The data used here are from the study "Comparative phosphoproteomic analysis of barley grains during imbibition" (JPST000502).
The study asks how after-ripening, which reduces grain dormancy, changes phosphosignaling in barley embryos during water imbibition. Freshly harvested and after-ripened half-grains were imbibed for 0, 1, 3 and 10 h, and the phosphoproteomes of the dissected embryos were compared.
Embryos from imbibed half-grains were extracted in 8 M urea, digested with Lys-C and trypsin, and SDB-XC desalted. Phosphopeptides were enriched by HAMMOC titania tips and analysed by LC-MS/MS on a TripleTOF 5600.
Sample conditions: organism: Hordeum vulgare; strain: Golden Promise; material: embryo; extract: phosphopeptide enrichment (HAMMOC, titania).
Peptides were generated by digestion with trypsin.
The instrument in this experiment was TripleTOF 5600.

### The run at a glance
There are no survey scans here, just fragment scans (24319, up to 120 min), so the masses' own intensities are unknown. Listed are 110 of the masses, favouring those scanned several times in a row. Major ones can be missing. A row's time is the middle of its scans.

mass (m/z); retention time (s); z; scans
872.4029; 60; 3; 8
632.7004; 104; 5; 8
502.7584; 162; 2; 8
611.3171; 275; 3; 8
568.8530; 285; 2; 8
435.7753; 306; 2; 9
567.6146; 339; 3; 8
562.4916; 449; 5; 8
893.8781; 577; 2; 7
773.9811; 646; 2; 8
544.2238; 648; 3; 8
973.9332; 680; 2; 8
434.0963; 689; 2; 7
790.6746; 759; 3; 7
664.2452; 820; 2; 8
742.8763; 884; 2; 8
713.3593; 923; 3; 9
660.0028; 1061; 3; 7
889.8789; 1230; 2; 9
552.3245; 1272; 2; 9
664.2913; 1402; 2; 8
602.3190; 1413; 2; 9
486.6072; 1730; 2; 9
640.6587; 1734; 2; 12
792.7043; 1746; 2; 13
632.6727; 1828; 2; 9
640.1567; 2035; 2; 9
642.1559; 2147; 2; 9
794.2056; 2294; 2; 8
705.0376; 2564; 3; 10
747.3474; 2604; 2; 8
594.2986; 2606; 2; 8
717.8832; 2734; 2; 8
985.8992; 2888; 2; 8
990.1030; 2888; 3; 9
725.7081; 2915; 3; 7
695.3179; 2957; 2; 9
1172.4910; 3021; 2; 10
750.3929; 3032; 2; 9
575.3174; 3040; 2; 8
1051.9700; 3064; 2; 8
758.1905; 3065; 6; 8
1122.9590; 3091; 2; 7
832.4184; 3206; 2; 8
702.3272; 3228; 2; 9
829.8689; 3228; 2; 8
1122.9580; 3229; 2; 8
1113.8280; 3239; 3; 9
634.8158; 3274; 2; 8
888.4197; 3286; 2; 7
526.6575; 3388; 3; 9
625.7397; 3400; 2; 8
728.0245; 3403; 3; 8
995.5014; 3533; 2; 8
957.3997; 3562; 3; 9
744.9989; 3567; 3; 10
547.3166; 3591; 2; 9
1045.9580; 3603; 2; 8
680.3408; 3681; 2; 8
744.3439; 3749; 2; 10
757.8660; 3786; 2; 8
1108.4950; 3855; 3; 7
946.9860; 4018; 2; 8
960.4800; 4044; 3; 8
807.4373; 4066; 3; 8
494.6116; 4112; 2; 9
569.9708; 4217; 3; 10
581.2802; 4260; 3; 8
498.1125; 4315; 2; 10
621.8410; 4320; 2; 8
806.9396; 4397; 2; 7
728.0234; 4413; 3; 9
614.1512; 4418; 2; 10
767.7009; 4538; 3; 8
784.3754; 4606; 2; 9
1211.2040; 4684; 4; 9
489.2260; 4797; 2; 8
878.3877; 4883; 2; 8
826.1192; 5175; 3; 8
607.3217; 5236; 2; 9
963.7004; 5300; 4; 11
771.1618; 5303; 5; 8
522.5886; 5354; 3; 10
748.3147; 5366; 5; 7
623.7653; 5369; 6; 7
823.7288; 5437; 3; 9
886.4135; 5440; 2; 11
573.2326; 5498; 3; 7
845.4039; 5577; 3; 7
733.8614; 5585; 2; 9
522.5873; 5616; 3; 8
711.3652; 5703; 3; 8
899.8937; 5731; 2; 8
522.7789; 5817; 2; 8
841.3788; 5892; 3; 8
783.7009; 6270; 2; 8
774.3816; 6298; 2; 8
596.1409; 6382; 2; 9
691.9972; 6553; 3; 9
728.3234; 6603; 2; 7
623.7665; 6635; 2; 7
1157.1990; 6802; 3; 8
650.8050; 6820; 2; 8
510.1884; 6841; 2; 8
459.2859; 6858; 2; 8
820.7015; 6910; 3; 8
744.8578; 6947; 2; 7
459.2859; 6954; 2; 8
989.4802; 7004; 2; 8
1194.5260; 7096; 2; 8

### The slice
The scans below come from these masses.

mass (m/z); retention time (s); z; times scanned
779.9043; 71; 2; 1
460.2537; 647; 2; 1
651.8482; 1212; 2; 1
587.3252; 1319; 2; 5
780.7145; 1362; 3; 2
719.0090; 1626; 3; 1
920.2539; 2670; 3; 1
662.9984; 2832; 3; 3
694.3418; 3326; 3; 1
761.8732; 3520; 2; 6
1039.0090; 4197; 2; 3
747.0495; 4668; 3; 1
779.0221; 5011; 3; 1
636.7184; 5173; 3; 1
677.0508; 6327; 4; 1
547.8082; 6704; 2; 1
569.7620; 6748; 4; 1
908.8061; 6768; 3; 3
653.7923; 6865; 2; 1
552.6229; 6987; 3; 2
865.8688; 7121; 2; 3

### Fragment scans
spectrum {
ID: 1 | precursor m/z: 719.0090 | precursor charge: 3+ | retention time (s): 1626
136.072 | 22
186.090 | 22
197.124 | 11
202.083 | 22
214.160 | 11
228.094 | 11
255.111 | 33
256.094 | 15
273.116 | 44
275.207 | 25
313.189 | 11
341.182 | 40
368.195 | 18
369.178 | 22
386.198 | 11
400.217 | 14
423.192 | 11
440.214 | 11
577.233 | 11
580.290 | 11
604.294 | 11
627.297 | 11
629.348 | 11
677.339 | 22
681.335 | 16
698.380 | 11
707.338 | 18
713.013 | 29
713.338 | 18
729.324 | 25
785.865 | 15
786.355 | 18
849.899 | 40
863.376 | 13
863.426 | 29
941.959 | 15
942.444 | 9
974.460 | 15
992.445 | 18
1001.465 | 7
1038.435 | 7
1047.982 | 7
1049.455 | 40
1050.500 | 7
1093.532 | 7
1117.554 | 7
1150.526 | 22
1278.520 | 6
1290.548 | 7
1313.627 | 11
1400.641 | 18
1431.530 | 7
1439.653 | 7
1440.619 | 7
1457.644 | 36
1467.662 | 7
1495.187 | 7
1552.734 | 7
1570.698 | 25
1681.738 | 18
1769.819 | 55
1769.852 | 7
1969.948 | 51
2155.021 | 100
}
Leading candidate: ANSLAQLGSYTGEGESDEAKK
P(correct): 98%
Next best: none in contention
Fragment annotation: 2155.021 [precursor], 1769.819 [y17], 1969.948 [y19], 273.116 [b3], 1049.455 [y10], 849.899 [y16²⁺], 1457.644 [y14], 255.111 [b3-H2O], 863.426 [y8], 713.013 [precursor-H2O³⁺], 275.207 [y2], 729.324 [y14²⁺], 1570.698 [y15], 1150.526 [y11], 186.090 [b2], 202.083 [int NS], 369.178 [b4-NH3], 677.339 [y6], 713.338 [precursor-NH3³⁺], 368.195 [b4-H2O], 992.445 [y9], 1400.641 [y13], 1681.738 [y16-NH3], 256.094 [b3-NH3], 785.865 [y15²⁺], 941.959 [y18²⁺], 974.460 [y9-H2O], 400.217 [int SLAQ], 313.189 [int LAQ], 386.198 [b4], 440.214 [b5-NH3], 698.380 [b7], 1439.653 [y14-H2O], 1440.619 [y14-NH3], 1552.734 [y15-H2O]

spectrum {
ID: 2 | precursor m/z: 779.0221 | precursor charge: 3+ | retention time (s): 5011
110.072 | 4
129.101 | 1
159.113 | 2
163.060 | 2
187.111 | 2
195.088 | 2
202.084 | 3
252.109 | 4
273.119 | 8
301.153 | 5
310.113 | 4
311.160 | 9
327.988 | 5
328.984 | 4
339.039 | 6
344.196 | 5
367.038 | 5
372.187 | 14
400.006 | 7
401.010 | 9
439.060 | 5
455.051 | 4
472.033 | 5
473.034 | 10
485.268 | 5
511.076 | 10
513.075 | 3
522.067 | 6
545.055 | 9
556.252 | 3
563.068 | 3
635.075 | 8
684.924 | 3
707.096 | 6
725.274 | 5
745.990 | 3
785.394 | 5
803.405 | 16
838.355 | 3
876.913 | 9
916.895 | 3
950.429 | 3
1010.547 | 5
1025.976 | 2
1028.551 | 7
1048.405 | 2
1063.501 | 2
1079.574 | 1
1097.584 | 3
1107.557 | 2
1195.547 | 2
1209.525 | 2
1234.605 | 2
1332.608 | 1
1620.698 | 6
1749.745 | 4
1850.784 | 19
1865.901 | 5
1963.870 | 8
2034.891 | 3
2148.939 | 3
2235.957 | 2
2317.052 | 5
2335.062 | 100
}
Leading candidate: VSNAITEGC[+57.0215]AHS[+79.9663]PKPTYGHTK
P(correct): 99%
Next best: none in contention
Fragment annotation: 2335.062 [precursor], 1850.784 [y16], 803.405 [y7], 372.187 [b4], 876.913 [y16-H3PO4²⁺], 273.119 [int SNA], 1963.870 [y17], 1028.551 [y9], 1620.698 [y14], 1865.901 [y17-H3PO4], 785.394 [y7-H2O], 301.153 [b3], 485.268 [b5], 1010.547 [y9-H2O], 110.072 [imm(H)], 1749.745 [y15], 2148.939 [y19], 1097.584 [y10-H3PO4], 2034.891 [y18], 556.252 [int PTYGH], 916.895 [y16-H2O²⁺], 159.113 [a2], 1209.525 [b12-H3PO4], 1195.547 [y10], 129.101 [y1-H2O], 1332.608 [y11]

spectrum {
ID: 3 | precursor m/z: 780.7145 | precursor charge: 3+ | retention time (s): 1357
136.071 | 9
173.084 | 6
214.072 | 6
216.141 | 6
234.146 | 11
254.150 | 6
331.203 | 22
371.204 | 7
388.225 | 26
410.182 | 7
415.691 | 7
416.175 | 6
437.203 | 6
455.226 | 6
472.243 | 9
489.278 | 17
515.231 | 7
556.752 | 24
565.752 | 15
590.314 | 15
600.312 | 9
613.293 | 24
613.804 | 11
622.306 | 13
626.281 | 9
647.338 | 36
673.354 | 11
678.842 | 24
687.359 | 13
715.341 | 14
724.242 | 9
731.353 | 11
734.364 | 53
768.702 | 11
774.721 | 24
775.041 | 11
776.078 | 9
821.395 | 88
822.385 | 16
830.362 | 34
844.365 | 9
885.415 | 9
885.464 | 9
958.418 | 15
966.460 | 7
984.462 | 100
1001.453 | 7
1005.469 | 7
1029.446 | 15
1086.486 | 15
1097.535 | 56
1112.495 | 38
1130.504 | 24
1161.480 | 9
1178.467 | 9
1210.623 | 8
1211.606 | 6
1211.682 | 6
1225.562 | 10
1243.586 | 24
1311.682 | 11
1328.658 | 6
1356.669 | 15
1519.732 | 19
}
Leading candidate: DRVTQDDQATLLYSSGTTGPSK
P(correct): 99%
Next best: none in contention
Fragment annotation: 984.462 [y10], 821.395 [y9], 1097.535 [y11], 734.364 [y8], 1112.495 [b10-H2O], 647.338 [y7], 830.362 [b7], 388.225 [y4], 556.752 [b10-H2O²⁺], 613.293 [b11-H2O²⁺], 1130.504 [b10], 1243.586 [b11], 678.842 [b12²⁺], 774.721 [precursor-H2O³⁺], 331.203 [y3], 1519.732 [b13], 590.314 [y6], 1356.669 [b12], 565.752 [b10²⁺], 1029.446 [b9], 958.418 [b8], 715.341 [b6], 622.306 [b11²⁺], 234.146 [y2], 775.041 [precursor-NH3³⁺], 1311.682 [y13], 1225.562 [b11-H2O], 472.243 [b4], 600.312 [b5], 1210.623 [y12], 371.204 [b3], 415.691 [b7²⁺], 515.231 [b9²⁺], 966.460 [y10-H2O], 1005.469 [b19²⁺], 416.175 [int DQAT], 455.226 [b4-NH3]

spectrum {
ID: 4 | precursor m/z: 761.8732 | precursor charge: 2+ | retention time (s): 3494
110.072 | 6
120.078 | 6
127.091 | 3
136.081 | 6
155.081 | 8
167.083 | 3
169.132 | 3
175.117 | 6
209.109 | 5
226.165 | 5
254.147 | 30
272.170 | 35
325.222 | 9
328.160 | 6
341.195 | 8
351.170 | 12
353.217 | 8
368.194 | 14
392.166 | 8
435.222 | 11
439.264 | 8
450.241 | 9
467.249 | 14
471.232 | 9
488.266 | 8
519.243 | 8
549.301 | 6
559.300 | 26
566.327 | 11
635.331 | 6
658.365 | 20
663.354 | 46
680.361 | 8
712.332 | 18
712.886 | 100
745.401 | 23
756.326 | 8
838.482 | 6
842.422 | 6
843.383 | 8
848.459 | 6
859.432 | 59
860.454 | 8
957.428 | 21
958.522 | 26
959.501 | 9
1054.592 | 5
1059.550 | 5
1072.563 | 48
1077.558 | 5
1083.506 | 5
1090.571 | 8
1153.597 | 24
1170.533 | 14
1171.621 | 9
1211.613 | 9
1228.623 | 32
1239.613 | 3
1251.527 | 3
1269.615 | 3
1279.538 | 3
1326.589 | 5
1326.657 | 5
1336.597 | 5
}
Leading candidate: VPGVNVNSVAFS[+79.9663]PR
P(correct): 99%
Next best: none in contention
Fragment annotation: 712.886 [precursor-H3PO4²⁺], 859.432 [y8-H3PO4], 1072.563 [y10-H3PO4], 663.354 [b7-NH3], 272.170 [y2], 1228.623 [y12-H3PO4], 254.147 [b3], 958.522 [y9-H3PO4], 559.300 [y5-H3PO4], 1153.597 [b12-H3PO4], 745.401 [y7-H3PO4], 957.428 [y8], 658.365 [y6-H3PO4], 712.332 [y13²⁺], 1170.533 [y10], 566.327 [b6], 325.222 [a4], 1171.621 [y11-H3PO4], 450.241 [b5-NH3], 155.081 [int PG], 843.383 [y7], 341.195 [y3-H3PO4], 353.217 [b4], 488.266 [y4-H3PO4], 680.361 [b7], 120.078 [imm(F)], 175.117 [y1], 328.160 [int NVN], 549.301 [b6-NH3], 848.459 [b9-H2O], 1269.615 [y11], 169.132 [a2]

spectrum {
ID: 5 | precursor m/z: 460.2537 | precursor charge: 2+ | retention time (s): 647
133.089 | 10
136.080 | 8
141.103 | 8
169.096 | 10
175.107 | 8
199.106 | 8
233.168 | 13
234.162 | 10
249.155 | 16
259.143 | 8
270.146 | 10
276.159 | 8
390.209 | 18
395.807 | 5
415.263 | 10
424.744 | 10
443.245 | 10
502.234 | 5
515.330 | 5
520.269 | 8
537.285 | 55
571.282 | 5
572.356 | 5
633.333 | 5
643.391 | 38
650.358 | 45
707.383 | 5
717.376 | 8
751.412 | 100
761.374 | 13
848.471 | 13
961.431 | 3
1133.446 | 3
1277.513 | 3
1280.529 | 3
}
Leading candidate: APTLFNTR
P(correct): 99%
Next best: none in contention
Fragment annotation: 751.412 [y6], 537.285 [y4], 650.358 [y5], 390.209 [y3], 848.471 [y7], 169.096 [b2], 270.146 [b3], 259.143 [y2-NH3], 141.103 [a2], 633.333 [y5-NH3]

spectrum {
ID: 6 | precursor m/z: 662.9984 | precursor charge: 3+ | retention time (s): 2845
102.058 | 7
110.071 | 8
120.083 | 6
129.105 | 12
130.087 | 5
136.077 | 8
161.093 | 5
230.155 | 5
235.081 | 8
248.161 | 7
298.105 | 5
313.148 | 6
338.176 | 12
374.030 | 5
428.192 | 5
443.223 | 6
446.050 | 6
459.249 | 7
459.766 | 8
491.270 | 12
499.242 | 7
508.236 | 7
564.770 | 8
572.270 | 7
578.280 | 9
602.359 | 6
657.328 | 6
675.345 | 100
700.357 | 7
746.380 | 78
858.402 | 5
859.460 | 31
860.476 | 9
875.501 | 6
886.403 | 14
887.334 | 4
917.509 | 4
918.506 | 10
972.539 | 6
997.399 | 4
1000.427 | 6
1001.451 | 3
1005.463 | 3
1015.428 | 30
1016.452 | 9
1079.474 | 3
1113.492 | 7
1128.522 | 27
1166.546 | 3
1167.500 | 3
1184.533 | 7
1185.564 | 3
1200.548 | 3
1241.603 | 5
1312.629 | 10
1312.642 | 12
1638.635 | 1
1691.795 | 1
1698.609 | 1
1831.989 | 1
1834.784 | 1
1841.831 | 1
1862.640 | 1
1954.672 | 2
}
Leading candidate: KAGEGEQGEELLAPSGWTK
P(correct): 99%
Next best: none in contention
Fragment annotation: 675.345 [y6], 746.380 [y7], 859.460 [y8], 1015.428 [b10], 1128.522 [b11], 886.403 [b9], 338.176 [y6²⁺], 491.270 [y4], 1312.642 [b13], 564.770 [b11²⁺], 572.270 [b6], 248.161 [y2], 313.148 [int APSG], 443.223 [b5], 657.328 [precursor-NH3³⁺], 972.539 [y9], 130.087 [y1-NH3], 428.192 [int PSGW], 858.402 [a9], 1241.603 [b12], 1841.831 [y18-NH3]

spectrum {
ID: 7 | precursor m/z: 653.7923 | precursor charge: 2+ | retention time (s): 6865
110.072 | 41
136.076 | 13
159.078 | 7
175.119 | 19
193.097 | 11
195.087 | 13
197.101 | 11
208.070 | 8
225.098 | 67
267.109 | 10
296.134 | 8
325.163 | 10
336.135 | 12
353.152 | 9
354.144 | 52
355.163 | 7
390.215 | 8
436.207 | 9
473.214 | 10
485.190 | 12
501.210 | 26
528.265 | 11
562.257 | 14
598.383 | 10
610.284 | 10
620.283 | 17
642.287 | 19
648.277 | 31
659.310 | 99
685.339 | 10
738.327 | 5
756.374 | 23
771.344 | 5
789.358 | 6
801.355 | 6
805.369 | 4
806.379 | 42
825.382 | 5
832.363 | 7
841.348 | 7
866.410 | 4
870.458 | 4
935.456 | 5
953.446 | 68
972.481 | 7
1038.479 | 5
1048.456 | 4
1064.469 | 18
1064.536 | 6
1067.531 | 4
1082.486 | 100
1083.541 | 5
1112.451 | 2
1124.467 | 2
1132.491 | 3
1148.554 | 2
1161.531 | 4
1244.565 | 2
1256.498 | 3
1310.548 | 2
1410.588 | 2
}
Leading candidate: SHEFFPGTNDR
P(correct): 99%
Next best: none in contention
Fragment annotation: 1082.486 [y9], 659.310 [y6], 953.446 [y8], 225.098 [b2], 354.144 [b3], 806.379 [y7], 110.072 [imm(H)], 648.277 [b5], 501.210 [b4], 175.119 [y1], 642.287 [y6-NH3], 1064.469 [y9-H2O], 620.283 [a5], 562.257 [y5], 197.101 [a2], 267.109 [int HE], 610.284 [y10²⁺], 473.214 [a4], 159.078 [int GT], 789.358 [y7-NH3]

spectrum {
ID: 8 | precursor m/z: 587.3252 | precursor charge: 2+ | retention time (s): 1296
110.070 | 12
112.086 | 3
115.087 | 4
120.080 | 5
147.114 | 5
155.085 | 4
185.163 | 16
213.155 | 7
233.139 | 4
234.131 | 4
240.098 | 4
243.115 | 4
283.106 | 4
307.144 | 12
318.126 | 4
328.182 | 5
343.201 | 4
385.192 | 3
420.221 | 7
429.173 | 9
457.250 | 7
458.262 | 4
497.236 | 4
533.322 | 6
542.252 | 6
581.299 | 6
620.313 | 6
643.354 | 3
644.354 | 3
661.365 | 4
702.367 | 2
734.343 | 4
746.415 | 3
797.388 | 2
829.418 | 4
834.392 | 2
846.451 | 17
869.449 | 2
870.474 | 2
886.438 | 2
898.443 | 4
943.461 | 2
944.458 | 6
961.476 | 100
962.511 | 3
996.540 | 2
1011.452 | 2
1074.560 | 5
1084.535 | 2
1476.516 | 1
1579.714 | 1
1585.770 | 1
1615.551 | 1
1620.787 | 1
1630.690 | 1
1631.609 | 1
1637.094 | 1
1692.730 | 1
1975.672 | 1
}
Leading candidate: VIDGQQLLC[+57.0215]K
P(correct): 90%
Next best: none in contention
Fragment annotation: 961.476 [y8], 846.451 [y7], 185.163 [a2], 307.144 [y2], 429.173 [int DGQQ], 420.221 [y3], 944.458 [y8-NH3], 1074.560 [y9], 147.114 [y1], 328.182 [b3], 661.365 [y5], 829.418 [y7-NH3], 644.354 [y5-NH3], 943.461 [y8-H2O]

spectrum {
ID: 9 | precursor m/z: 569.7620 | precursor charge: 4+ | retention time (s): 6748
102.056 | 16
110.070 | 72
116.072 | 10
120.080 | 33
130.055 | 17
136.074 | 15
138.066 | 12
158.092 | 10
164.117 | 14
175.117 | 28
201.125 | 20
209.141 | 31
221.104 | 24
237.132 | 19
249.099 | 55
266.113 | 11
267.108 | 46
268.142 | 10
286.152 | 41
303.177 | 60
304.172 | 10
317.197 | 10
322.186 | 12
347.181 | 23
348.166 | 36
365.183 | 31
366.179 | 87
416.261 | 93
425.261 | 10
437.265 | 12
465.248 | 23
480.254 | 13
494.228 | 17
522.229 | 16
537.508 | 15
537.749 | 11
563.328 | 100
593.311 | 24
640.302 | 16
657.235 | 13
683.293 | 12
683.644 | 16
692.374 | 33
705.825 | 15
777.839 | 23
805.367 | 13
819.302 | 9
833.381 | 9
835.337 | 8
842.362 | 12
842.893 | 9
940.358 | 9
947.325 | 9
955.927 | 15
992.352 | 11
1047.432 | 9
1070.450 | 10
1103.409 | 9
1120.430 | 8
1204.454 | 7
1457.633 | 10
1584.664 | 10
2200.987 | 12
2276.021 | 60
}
Leading candidate: VEHVQPSRC[+305.0682]NEEFLQR
P(correct): 80%
Next best: something else 20%
Fragment annotation: 563.328 [y4], 416.261 [y3], 366.179 [b3], 110.070 [imm(H)], 303.177 [y2], 2276.021 [precursor], 249.099 [int EH-H2O], 267.108 [int EH], 286.152 [y2-NH3], 348.166 [b3-H2O], 120.080 [imm(F)], 692.374 [y5], 175.117 [y1], 593.311 [b5], 465.248 [b4], 201.125 [a2], 102.056 [imm(E)], 955.927 [y13²⁺], 842.362 [y11²⁺], 992.352 [int PSRC[+305.0682]NE], 158.092 [y1-NH3], 1584.664 [b11]

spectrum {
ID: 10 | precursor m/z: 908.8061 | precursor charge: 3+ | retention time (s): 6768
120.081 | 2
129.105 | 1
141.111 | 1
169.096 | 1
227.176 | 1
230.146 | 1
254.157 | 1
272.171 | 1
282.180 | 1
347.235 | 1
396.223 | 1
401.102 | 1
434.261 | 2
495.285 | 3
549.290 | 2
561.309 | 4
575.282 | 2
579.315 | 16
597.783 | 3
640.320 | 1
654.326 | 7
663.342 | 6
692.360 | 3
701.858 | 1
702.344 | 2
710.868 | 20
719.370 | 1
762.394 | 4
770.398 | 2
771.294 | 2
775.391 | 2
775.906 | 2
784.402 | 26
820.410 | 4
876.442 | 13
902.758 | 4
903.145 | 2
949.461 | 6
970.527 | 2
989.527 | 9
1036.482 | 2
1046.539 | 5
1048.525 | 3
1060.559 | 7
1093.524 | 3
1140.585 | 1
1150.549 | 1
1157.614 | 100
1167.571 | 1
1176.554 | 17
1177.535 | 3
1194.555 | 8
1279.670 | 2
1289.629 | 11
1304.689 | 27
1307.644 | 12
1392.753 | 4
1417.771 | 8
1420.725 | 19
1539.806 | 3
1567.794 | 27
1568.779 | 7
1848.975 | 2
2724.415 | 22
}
Leading candidate: RLYQMQESGTLLFPAINVNDSVTK
P(correct): 99%
Next best: none in contention
Fragment annotation: 1157.614 [y11], 1304.689 [y12], 1567.794 [b13], 784.402 [b13²⁺], 2724.415 [precursor], 710.868 [b12²⁺], 1420.725 [b12], 1176.554 [b10-H2O], 579.315 [y11²⁺], 876.442 [y8], 1307.644 [b11], 989.527 [y9], 1194.555 [b10], 1417.771 [y13], 1060.559 [y10], 654.326 [b11²⁺], 663.342 [y6], 949.461 [b7], 820.410 [b6], 762.394 [y7], 561.309 [b4], 692.360 [b5], 1093.524 [b9], 1539.806 [a13], 1177.535 [b10-NH3], 597.783 [b10²⁺], 434.261 [y4], 903.145 [precursor-NH3³⁺], 775.391 [b13-H2O²⁺], 1848.975 [b16], 702.344 [b12-NH3²⁺], 120.081 [imm(F)], 549.290 [y5], 1036.482 [b8], 1140.585 [y11-NH3], 169.096 [int PA], 230.146 [y2-H2O], 701.858 [b12-H2O²⁺], 227.176 [int LL], 282.180 [int PAI], 347.235 [y3], 396.223 [int PAIN]

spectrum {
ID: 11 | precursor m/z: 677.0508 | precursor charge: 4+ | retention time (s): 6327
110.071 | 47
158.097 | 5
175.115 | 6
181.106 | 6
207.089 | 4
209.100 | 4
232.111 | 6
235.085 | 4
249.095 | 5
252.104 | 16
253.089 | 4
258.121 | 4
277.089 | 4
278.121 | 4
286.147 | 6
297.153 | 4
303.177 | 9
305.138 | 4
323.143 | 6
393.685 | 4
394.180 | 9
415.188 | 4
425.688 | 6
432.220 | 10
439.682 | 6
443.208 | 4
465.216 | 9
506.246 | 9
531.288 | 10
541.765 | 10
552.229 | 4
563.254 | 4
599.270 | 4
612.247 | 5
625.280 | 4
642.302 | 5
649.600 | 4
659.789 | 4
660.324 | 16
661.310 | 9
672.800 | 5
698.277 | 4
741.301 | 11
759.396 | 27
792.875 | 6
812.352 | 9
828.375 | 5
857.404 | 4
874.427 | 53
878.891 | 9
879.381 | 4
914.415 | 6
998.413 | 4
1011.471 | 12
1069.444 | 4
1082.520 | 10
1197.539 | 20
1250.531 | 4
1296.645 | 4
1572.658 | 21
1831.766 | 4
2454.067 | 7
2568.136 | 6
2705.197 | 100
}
Leading candidate: HNAAAM[+15.9949]EHATAGAC[+57.0215]VDAHDVEVEGAR
P(correct): 99%
Next best: none in contention
Fragment annotation: 874.427 [y8], 110.071 [imm(H)], 759.396 [y7], 1197.539 [y11], 660.324 [y6], 252.104 [b2], 1011.471 [y9], 741.301 [b7], 531.288 [y5], 1082.520 [y10], 541.765 [y10²⁺], 432.220 [y4], 394.180 [b4], 878.891 [y17²⁺], 506.246 [y9²⁺], 465.216 [b5], 303.177 [y3], 2454.067 [y24], 323.143 [b3], 439.682 [b8²⁺], 2568.136 [y25], 286.147 [y3-NH3], 914.415 [y18²⁺], 672.800 [precursor-NH3⁴⁺], 828.375 [y16²⁺], 612.247 [b6], 625.280 [b13²⁺], 552.229 [b11-H2O²⁺], 1831.766 [b18], 857.404 [y8-NH3], 415.188 [y4-NH3], 599.270 [y11²⁺], 649.600 [b19³⁺], 235.085 [b2-NH3], 305.138 [b3-H2O]

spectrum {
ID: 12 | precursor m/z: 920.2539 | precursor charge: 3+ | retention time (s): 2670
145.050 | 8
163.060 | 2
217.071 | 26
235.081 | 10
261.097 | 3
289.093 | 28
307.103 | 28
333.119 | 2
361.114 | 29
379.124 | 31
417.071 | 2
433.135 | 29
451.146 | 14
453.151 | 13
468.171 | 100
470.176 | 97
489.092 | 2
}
Leading candidate: no reliable match

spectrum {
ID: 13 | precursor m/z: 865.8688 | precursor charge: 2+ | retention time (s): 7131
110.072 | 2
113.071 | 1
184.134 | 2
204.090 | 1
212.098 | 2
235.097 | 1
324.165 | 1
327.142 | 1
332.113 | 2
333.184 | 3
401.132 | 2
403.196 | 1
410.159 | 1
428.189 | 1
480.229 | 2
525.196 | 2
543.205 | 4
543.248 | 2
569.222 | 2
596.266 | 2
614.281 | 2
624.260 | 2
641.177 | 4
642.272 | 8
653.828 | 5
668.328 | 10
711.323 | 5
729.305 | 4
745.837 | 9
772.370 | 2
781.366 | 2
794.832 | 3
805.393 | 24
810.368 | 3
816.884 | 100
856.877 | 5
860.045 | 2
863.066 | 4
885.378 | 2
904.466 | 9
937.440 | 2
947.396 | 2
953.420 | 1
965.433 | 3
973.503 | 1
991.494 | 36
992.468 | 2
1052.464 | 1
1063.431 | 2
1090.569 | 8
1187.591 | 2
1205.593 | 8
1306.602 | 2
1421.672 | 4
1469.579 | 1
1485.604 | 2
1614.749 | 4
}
Leading candidate: AAS[+79.9663]DTDVSVHSTFASR
P(correct): 99%
Next best: none in contention
Fragment annotation: 816.884 [precursor-H3PO4²⁺], 991.494 [y9], 805.393 [y7], 668.328 [y6], 904.466 [y8], 745.837 [y14-H3PO4²⁺], 1090.569 [y10], 642.272 [b7-H3PO4], 1205.593 [y11], 711.323 [y13²⁺], 856.877 [precursor-H2O²⁺], 653.828 [y12²⁺], 729.305 [b8-H3PO4], 543.205 [b6-H3PO4], 641.177 [b6], 1421.672 [y13], 965.433 [b10-H3PO4], 333.184 [y3], 794.832 [y14²⁺], 781.366 [y15-H3PO4²⁺], 1187.591 [y11-H2O], 110.072 [imm(H)], 973.503 [y9-H2O], 324.165 [int SVH], 1052.464 [b11-H3PO4], 1469.579 [b14]

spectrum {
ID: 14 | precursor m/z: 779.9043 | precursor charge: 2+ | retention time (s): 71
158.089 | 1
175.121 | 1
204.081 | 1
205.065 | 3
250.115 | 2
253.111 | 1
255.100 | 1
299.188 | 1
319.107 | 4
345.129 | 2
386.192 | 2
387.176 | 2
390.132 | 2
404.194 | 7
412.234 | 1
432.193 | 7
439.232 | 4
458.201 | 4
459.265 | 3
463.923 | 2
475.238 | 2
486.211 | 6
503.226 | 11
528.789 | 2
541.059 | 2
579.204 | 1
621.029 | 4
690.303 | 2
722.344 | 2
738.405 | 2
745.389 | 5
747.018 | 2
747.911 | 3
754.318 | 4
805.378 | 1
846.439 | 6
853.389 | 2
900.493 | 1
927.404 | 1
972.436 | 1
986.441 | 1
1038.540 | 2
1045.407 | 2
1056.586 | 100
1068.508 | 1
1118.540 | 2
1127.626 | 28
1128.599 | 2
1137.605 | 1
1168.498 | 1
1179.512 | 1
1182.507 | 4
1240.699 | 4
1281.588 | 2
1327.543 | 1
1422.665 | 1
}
Leading candidate: M[+15.9949]GNIAPLTGTQGQVR
P(correct): 99%
Next best: none in contention
Fragment annotation: 1056.586 [y10], 1127.626 [y11], 503.226 [b5], 432.193 [b4], 404.194 [a4], 846.439 [y8], 745.389 [y7], 1240.699 [y12], 319.107 [b3], 439.232 [b5-CH4SO], 459.265 [y4], 205.065 [b2], 528.789 [y10²⁺], 175.121 [y1]

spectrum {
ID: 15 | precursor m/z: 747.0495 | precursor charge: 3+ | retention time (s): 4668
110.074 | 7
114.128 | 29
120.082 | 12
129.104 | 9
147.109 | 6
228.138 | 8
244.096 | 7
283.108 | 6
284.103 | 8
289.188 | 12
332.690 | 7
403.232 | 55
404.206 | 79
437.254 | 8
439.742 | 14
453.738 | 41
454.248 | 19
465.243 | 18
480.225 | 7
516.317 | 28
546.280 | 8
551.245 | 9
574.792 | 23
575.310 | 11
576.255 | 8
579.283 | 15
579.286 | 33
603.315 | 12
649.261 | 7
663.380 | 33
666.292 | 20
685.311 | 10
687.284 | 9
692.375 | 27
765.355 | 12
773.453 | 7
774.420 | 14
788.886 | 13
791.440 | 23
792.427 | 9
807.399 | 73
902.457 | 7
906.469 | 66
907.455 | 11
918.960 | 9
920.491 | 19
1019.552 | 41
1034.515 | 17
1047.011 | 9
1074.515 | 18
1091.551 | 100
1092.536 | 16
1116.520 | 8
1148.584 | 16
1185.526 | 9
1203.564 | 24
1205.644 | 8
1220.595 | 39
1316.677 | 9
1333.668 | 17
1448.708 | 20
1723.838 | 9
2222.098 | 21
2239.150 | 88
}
Leading candidate: none found

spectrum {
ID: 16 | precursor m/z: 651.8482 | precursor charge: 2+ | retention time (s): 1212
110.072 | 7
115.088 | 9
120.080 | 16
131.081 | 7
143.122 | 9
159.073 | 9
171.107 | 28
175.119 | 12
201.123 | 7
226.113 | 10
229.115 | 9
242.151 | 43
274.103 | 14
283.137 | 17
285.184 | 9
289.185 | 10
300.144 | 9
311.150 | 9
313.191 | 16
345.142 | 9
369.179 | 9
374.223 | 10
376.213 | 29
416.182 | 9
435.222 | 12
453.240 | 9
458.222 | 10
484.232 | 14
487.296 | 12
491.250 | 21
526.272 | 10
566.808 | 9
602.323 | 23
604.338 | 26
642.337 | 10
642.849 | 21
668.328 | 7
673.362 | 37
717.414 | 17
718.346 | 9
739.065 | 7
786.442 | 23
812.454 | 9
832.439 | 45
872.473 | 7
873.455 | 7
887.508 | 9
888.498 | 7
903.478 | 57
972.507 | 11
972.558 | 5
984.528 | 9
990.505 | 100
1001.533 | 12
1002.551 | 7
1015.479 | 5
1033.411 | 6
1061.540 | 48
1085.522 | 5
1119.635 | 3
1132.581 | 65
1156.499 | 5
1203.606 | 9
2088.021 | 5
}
Leading candidate: VAAASADILDSAAK
P(correct): 99%
Next best: none in contention
Fragment annotation: 990.505 [y10], 1132.581 [y12], 903.478 [y9], 1061.540 [y11], 832.439 [y8], 242.151 [b3], 376.213 [y4], 604.338 [y6], 602.323 [y13²⁺], 491.250 [y5], 642.849 [precursor-H2O²⁺], 717.414 [y7], 313.191 [b4], 274.103 [int SAD], 972.507 [y10-H2O], 289.185 [y3], 345.142 [int ASAD], 453.240 [b6-H2O], 812.454 [b9], 1203.606 [y13], 201.123 [y2-NH3]

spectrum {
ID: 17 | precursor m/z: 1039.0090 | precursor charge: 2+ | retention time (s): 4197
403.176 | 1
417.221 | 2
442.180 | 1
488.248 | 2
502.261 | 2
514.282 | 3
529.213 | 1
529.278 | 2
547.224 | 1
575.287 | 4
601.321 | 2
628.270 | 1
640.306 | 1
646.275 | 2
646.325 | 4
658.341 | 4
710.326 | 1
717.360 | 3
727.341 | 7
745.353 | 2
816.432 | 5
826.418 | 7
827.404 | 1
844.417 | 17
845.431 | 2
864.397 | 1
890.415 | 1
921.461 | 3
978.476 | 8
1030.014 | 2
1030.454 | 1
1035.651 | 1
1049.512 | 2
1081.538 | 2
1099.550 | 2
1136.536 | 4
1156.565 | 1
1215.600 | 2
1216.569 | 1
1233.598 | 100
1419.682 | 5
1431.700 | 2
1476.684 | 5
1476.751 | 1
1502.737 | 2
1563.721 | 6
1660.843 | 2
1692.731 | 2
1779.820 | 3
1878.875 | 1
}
Leading candidate: VVVSESGWPSAGGFAASAGNAR
P(correct): 99%
Next best: none in contention
Fragment annotation: 1233.598 [y14], 844.417 [b8], 978.476 [y11], 826.418 [b8-H2O], 1563.721 [y17], 1476.684 [y16], 1419.682 [y15], 575.287 [y6], 658.341 [b7], 1136.536 [y13], 646.325 [y7], 1779.820 [y19], 717.360 [y8], 514.282 [b5], 921.461 [y10], 1049.512 [y12], 601.321 [b6], 1030.014 [precursor-H2O²⁺], 1502.737 [b16], 417.221 [y4], 1099.550 [b11], 1431.700 [b15], 1081.538 [b11-H2O], 488.248 [y5], 1215.600 [y14-H2O], 1216.569 [y14-NH3], 890.415 [y19²⁺], 1878.875 [y20], 1156.565 [b12]

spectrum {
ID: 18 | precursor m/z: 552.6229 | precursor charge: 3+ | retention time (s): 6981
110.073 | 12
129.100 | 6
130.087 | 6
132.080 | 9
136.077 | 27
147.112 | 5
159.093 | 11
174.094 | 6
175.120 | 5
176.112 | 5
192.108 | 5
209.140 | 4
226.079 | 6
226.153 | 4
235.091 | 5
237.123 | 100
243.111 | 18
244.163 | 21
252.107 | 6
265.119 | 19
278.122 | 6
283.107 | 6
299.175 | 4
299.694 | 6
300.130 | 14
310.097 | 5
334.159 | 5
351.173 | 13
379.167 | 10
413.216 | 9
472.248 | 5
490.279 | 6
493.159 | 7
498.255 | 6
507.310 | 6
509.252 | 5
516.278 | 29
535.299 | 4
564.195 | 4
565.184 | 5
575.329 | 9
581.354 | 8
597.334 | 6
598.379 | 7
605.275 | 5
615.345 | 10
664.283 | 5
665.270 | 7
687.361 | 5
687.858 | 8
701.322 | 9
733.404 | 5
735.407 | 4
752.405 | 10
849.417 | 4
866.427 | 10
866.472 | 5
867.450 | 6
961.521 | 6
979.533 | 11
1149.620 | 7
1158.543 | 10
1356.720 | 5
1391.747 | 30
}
Leading candidate: TYNQGLINHVGGGTPK
P(correct): 99%
Next best: none in contention
Fragment annotation: 237.123 [a2], 1391.747 [y14], 516.278 [y6], 136.077 [imm(Y)], 244.163 [y2], 265.119 [b2], 243.111 [int NQ], 300.130 [int NQG], 351.173 [a3], 110.073 [imm(H)], 979.533 [y10], 379.167 [b3], 752.405 [y8], 615.345 [y7], 575.329 [y12²⁺], 413.216 [int NQGL], 687.858 [y14-NH3²⁺], 1149.620 [y12], 490.279 [y10²⁺], 130.087 [y1-NH3], 252.107 [int NH], 597.334 [y7-H2O], 961.521 [y10-H2O], 687.361 [y14-H2O²⁺], 147.112 [y1], 299.175 [y7-H2O²⁺], 849.417 [y9-NH3], 226.153 [y2-H2O]

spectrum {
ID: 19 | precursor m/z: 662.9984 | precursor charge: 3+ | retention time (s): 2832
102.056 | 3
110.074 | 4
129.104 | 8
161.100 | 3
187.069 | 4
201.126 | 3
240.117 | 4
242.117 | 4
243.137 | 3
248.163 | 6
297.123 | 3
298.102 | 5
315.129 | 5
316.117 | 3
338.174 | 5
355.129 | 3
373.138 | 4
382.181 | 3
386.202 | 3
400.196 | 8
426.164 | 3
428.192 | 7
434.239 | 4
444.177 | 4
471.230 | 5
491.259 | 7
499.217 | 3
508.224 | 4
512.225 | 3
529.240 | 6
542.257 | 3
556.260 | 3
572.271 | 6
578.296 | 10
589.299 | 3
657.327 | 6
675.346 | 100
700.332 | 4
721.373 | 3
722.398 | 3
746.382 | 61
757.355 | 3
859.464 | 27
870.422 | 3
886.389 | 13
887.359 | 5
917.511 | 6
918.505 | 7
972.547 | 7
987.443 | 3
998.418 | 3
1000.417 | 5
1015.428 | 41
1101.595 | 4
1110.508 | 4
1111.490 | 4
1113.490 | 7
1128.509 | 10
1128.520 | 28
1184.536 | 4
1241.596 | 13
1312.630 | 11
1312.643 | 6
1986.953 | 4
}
The same precursor as scan 6 and at about the same time. The peaks in common include scan 6's b13, y2, y4, y6, y6²⁺, y7, y8 and y9.
Leading candidate: KAGEGEQGEELLAPSGWTK
P(correct): 99%
Next best: none in contention
Fragment annotation: 675.346 [y6], 746.382 [y7], 1015.428 [b10], 1128.520 [b11], 859.464 [y8], 886.389 [b9], 1241.596 [b12], 578.296 [y5], 129.104 [y1-H2O], 491.259 [y4], 972.547 [y9], 428.192 [int PSGW], 248.163 [y2], 529.240 [int PSGWT], 657.327 [precursor-NH3³⁺], 572.271 [b6], 1312.643 [b13], 338.174 [y6²⁺], 315.129 [int GEQ], 700.332 [b7], 508.224 [b10²⁺], 1101.595 [y10], 373.138 [int GEGE], 1110.508 [b11-H2O], 1111.490 [b11-NH3], 187.069 [int GE], 434.239 [y3], 386.202 [b4], 102.056 [imm(E)], 556.260 [b11-NH3²⁺], 987.443 [a10], 499.217 [b10-H2O²⁺], 998.418 [b10-NH3], 757.355 [b8], 870.422 [b17²⁺]

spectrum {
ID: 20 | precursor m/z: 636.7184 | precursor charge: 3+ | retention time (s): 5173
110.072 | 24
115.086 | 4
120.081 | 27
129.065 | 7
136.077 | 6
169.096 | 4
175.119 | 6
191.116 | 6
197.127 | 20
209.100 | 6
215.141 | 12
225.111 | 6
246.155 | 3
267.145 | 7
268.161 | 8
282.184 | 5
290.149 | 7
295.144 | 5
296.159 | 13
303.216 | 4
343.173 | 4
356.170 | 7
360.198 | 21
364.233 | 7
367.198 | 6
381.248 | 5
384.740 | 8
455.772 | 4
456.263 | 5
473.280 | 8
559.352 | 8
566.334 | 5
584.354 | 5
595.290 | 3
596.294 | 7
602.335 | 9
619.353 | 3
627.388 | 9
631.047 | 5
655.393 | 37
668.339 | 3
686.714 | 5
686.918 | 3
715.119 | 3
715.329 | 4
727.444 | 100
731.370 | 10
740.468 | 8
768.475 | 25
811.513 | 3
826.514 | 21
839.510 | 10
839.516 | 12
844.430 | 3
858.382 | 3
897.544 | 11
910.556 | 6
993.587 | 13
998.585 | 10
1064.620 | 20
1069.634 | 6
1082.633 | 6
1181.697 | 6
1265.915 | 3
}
Leading candidate: RVAVASALAATAVPAIVTAR
P(correct): 99%
Next best: none in contention
Fragment annotation: 727.444 [y7], 655.393 [b7], 120.081 [b2-NH3²⁺], 768.475 [b8], 826.514 [y8], 197.127 [int VP], 1064.620 [b12-H2O], 993.587 [b11-H2O], 897.544 [y9], 998.585 [y10], 839.510 [b9], 627.388 [y13²⁺], 559.352 [y5], 384.740 [b8²⁺], 364.233 [y7²⁺], 1181.697 [b13], 1082.633 [b12], 175.119 [y1], 910.556 [b10], 1069.634 [y11], 566.334 [b6-H2O], 584.354 [b6], 381.248 [int VPAI], 631.047 [precursor-NH3³⁺], 169.096 [int PA], 455.772 [b10²⁺], 246.155 [y2], 811.513 [a9]

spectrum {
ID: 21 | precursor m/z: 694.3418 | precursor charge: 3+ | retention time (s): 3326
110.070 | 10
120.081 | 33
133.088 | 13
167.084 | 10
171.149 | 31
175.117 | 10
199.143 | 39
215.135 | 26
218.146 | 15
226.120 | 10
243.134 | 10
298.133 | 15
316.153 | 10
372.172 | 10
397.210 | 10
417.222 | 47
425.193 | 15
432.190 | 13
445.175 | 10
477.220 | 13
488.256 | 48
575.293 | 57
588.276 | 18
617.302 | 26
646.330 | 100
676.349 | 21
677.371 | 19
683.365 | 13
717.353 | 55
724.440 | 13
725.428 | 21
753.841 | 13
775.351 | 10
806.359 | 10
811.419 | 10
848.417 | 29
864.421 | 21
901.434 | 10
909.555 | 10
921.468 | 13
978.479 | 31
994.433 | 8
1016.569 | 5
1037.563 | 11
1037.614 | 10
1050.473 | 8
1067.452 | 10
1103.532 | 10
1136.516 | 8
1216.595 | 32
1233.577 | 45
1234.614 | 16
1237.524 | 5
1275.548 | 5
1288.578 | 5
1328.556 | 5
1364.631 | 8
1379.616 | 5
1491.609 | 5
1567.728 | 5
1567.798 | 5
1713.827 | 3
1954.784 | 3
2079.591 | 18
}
Relative to scan 17, this peptide measures about 4.00 Da heavier. The peaks in common include scan 17's y4, y5, y6, y7, y8, y10, y11 and y14. Moved by the same mass: scan 17's b8 to 848.417, b11 to 1103.532, y17 to 1567.728.
Leading candidate: VVVSESGW[+3.9949]PSAGGFAASAGNAR
P(correct): 85%
Next best: something else 15%
Fragment annotation: 646.330 [y7], 575.293 [y6], 717.353 [y8], 488.256 [y5], 417.222 [y4], 1233.577 [y14], 199.143 [b2], 120.081 [imm(F)], 171.149 [a2], 978.479 [y11], 848.417 [b8], 617.302 [y14²⁺], 864.421 [y9], 921.468 [y10], 432.190 [int SGW[+3.9949]P], 316.153 [int VSE], 175.117 [y1], 775.351 [y17-H2O²⁺], 1103.532 [b11], 1364.631 [b14], 1567.728 [y17]

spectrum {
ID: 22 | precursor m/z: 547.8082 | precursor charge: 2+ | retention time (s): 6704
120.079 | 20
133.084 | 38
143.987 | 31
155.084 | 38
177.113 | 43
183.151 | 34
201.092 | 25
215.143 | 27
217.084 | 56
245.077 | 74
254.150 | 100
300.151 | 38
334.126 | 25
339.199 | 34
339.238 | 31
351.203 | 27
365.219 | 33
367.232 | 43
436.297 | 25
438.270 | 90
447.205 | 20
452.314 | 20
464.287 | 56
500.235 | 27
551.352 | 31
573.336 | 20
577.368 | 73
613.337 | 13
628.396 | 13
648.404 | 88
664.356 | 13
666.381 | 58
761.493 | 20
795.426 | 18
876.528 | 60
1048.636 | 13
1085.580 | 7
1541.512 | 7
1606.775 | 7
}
Leading candidate: PLPGVLALDEA
P(correct): 99%
Next best: none in contention
Fragment annotation: 254.150 [int PGV], 438.270 [int PGVLA], 648.404 [b7], 577.368 [b6], 876.528 [b9], 464.287 [b5], 367.232 [int LPGV], 183.151 [a2], 365.219 [b4], 551.352 [int PGVLAL], 500.235 [y5-H2O], 334.126 [y3], 447.205 [y4], 761.493 [b8]

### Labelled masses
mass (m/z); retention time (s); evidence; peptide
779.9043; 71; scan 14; M[+15.9949]GNIAPLTGTQGQVR
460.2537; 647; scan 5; APTLFNTR
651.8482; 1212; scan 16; VAAASADILDSAAK
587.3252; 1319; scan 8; VIDGQQLLC[+57.0215]K
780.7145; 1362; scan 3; DRVTQDDQATLLYSSGTTGPSK
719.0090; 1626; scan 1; ANSLAQLGSYTGEGESDEAKK
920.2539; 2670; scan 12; unlabelled
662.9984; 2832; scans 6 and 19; KAGEGEQGEELLAPSGWTK
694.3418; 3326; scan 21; VVVSESGW[+3.9949]PSAGGFAASAGNAR
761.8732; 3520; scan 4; VPGVNVNSVAFS[+79.9663]PR
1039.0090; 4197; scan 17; VVVSESGWPSAGGFAASAGNAR
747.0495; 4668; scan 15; unlabelled
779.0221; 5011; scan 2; VSNAITEGC[+57.0215]AHS[+79.9663]PKPTYGHTK
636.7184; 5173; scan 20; RVAVASALAATAVPAIVTAR
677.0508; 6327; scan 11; HNAAAM[+15.9949]EHATAGAC[+57.0215]VDAHDVEVEGAR
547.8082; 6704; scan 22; PLPGVLALDEA
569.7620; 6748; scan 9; VEHVQPSRC[+305.0682]NEEFLQR (uncertain)
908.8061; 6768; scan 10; RLYQMQESGTLLFPAINVNDSVTK
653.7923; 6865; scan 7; SHEFFPGTNDR
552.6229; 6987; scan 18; TYNQGLINHVGGGTPK
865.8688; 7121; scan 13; AAS[+79.9663]DTDVSVHSTFASR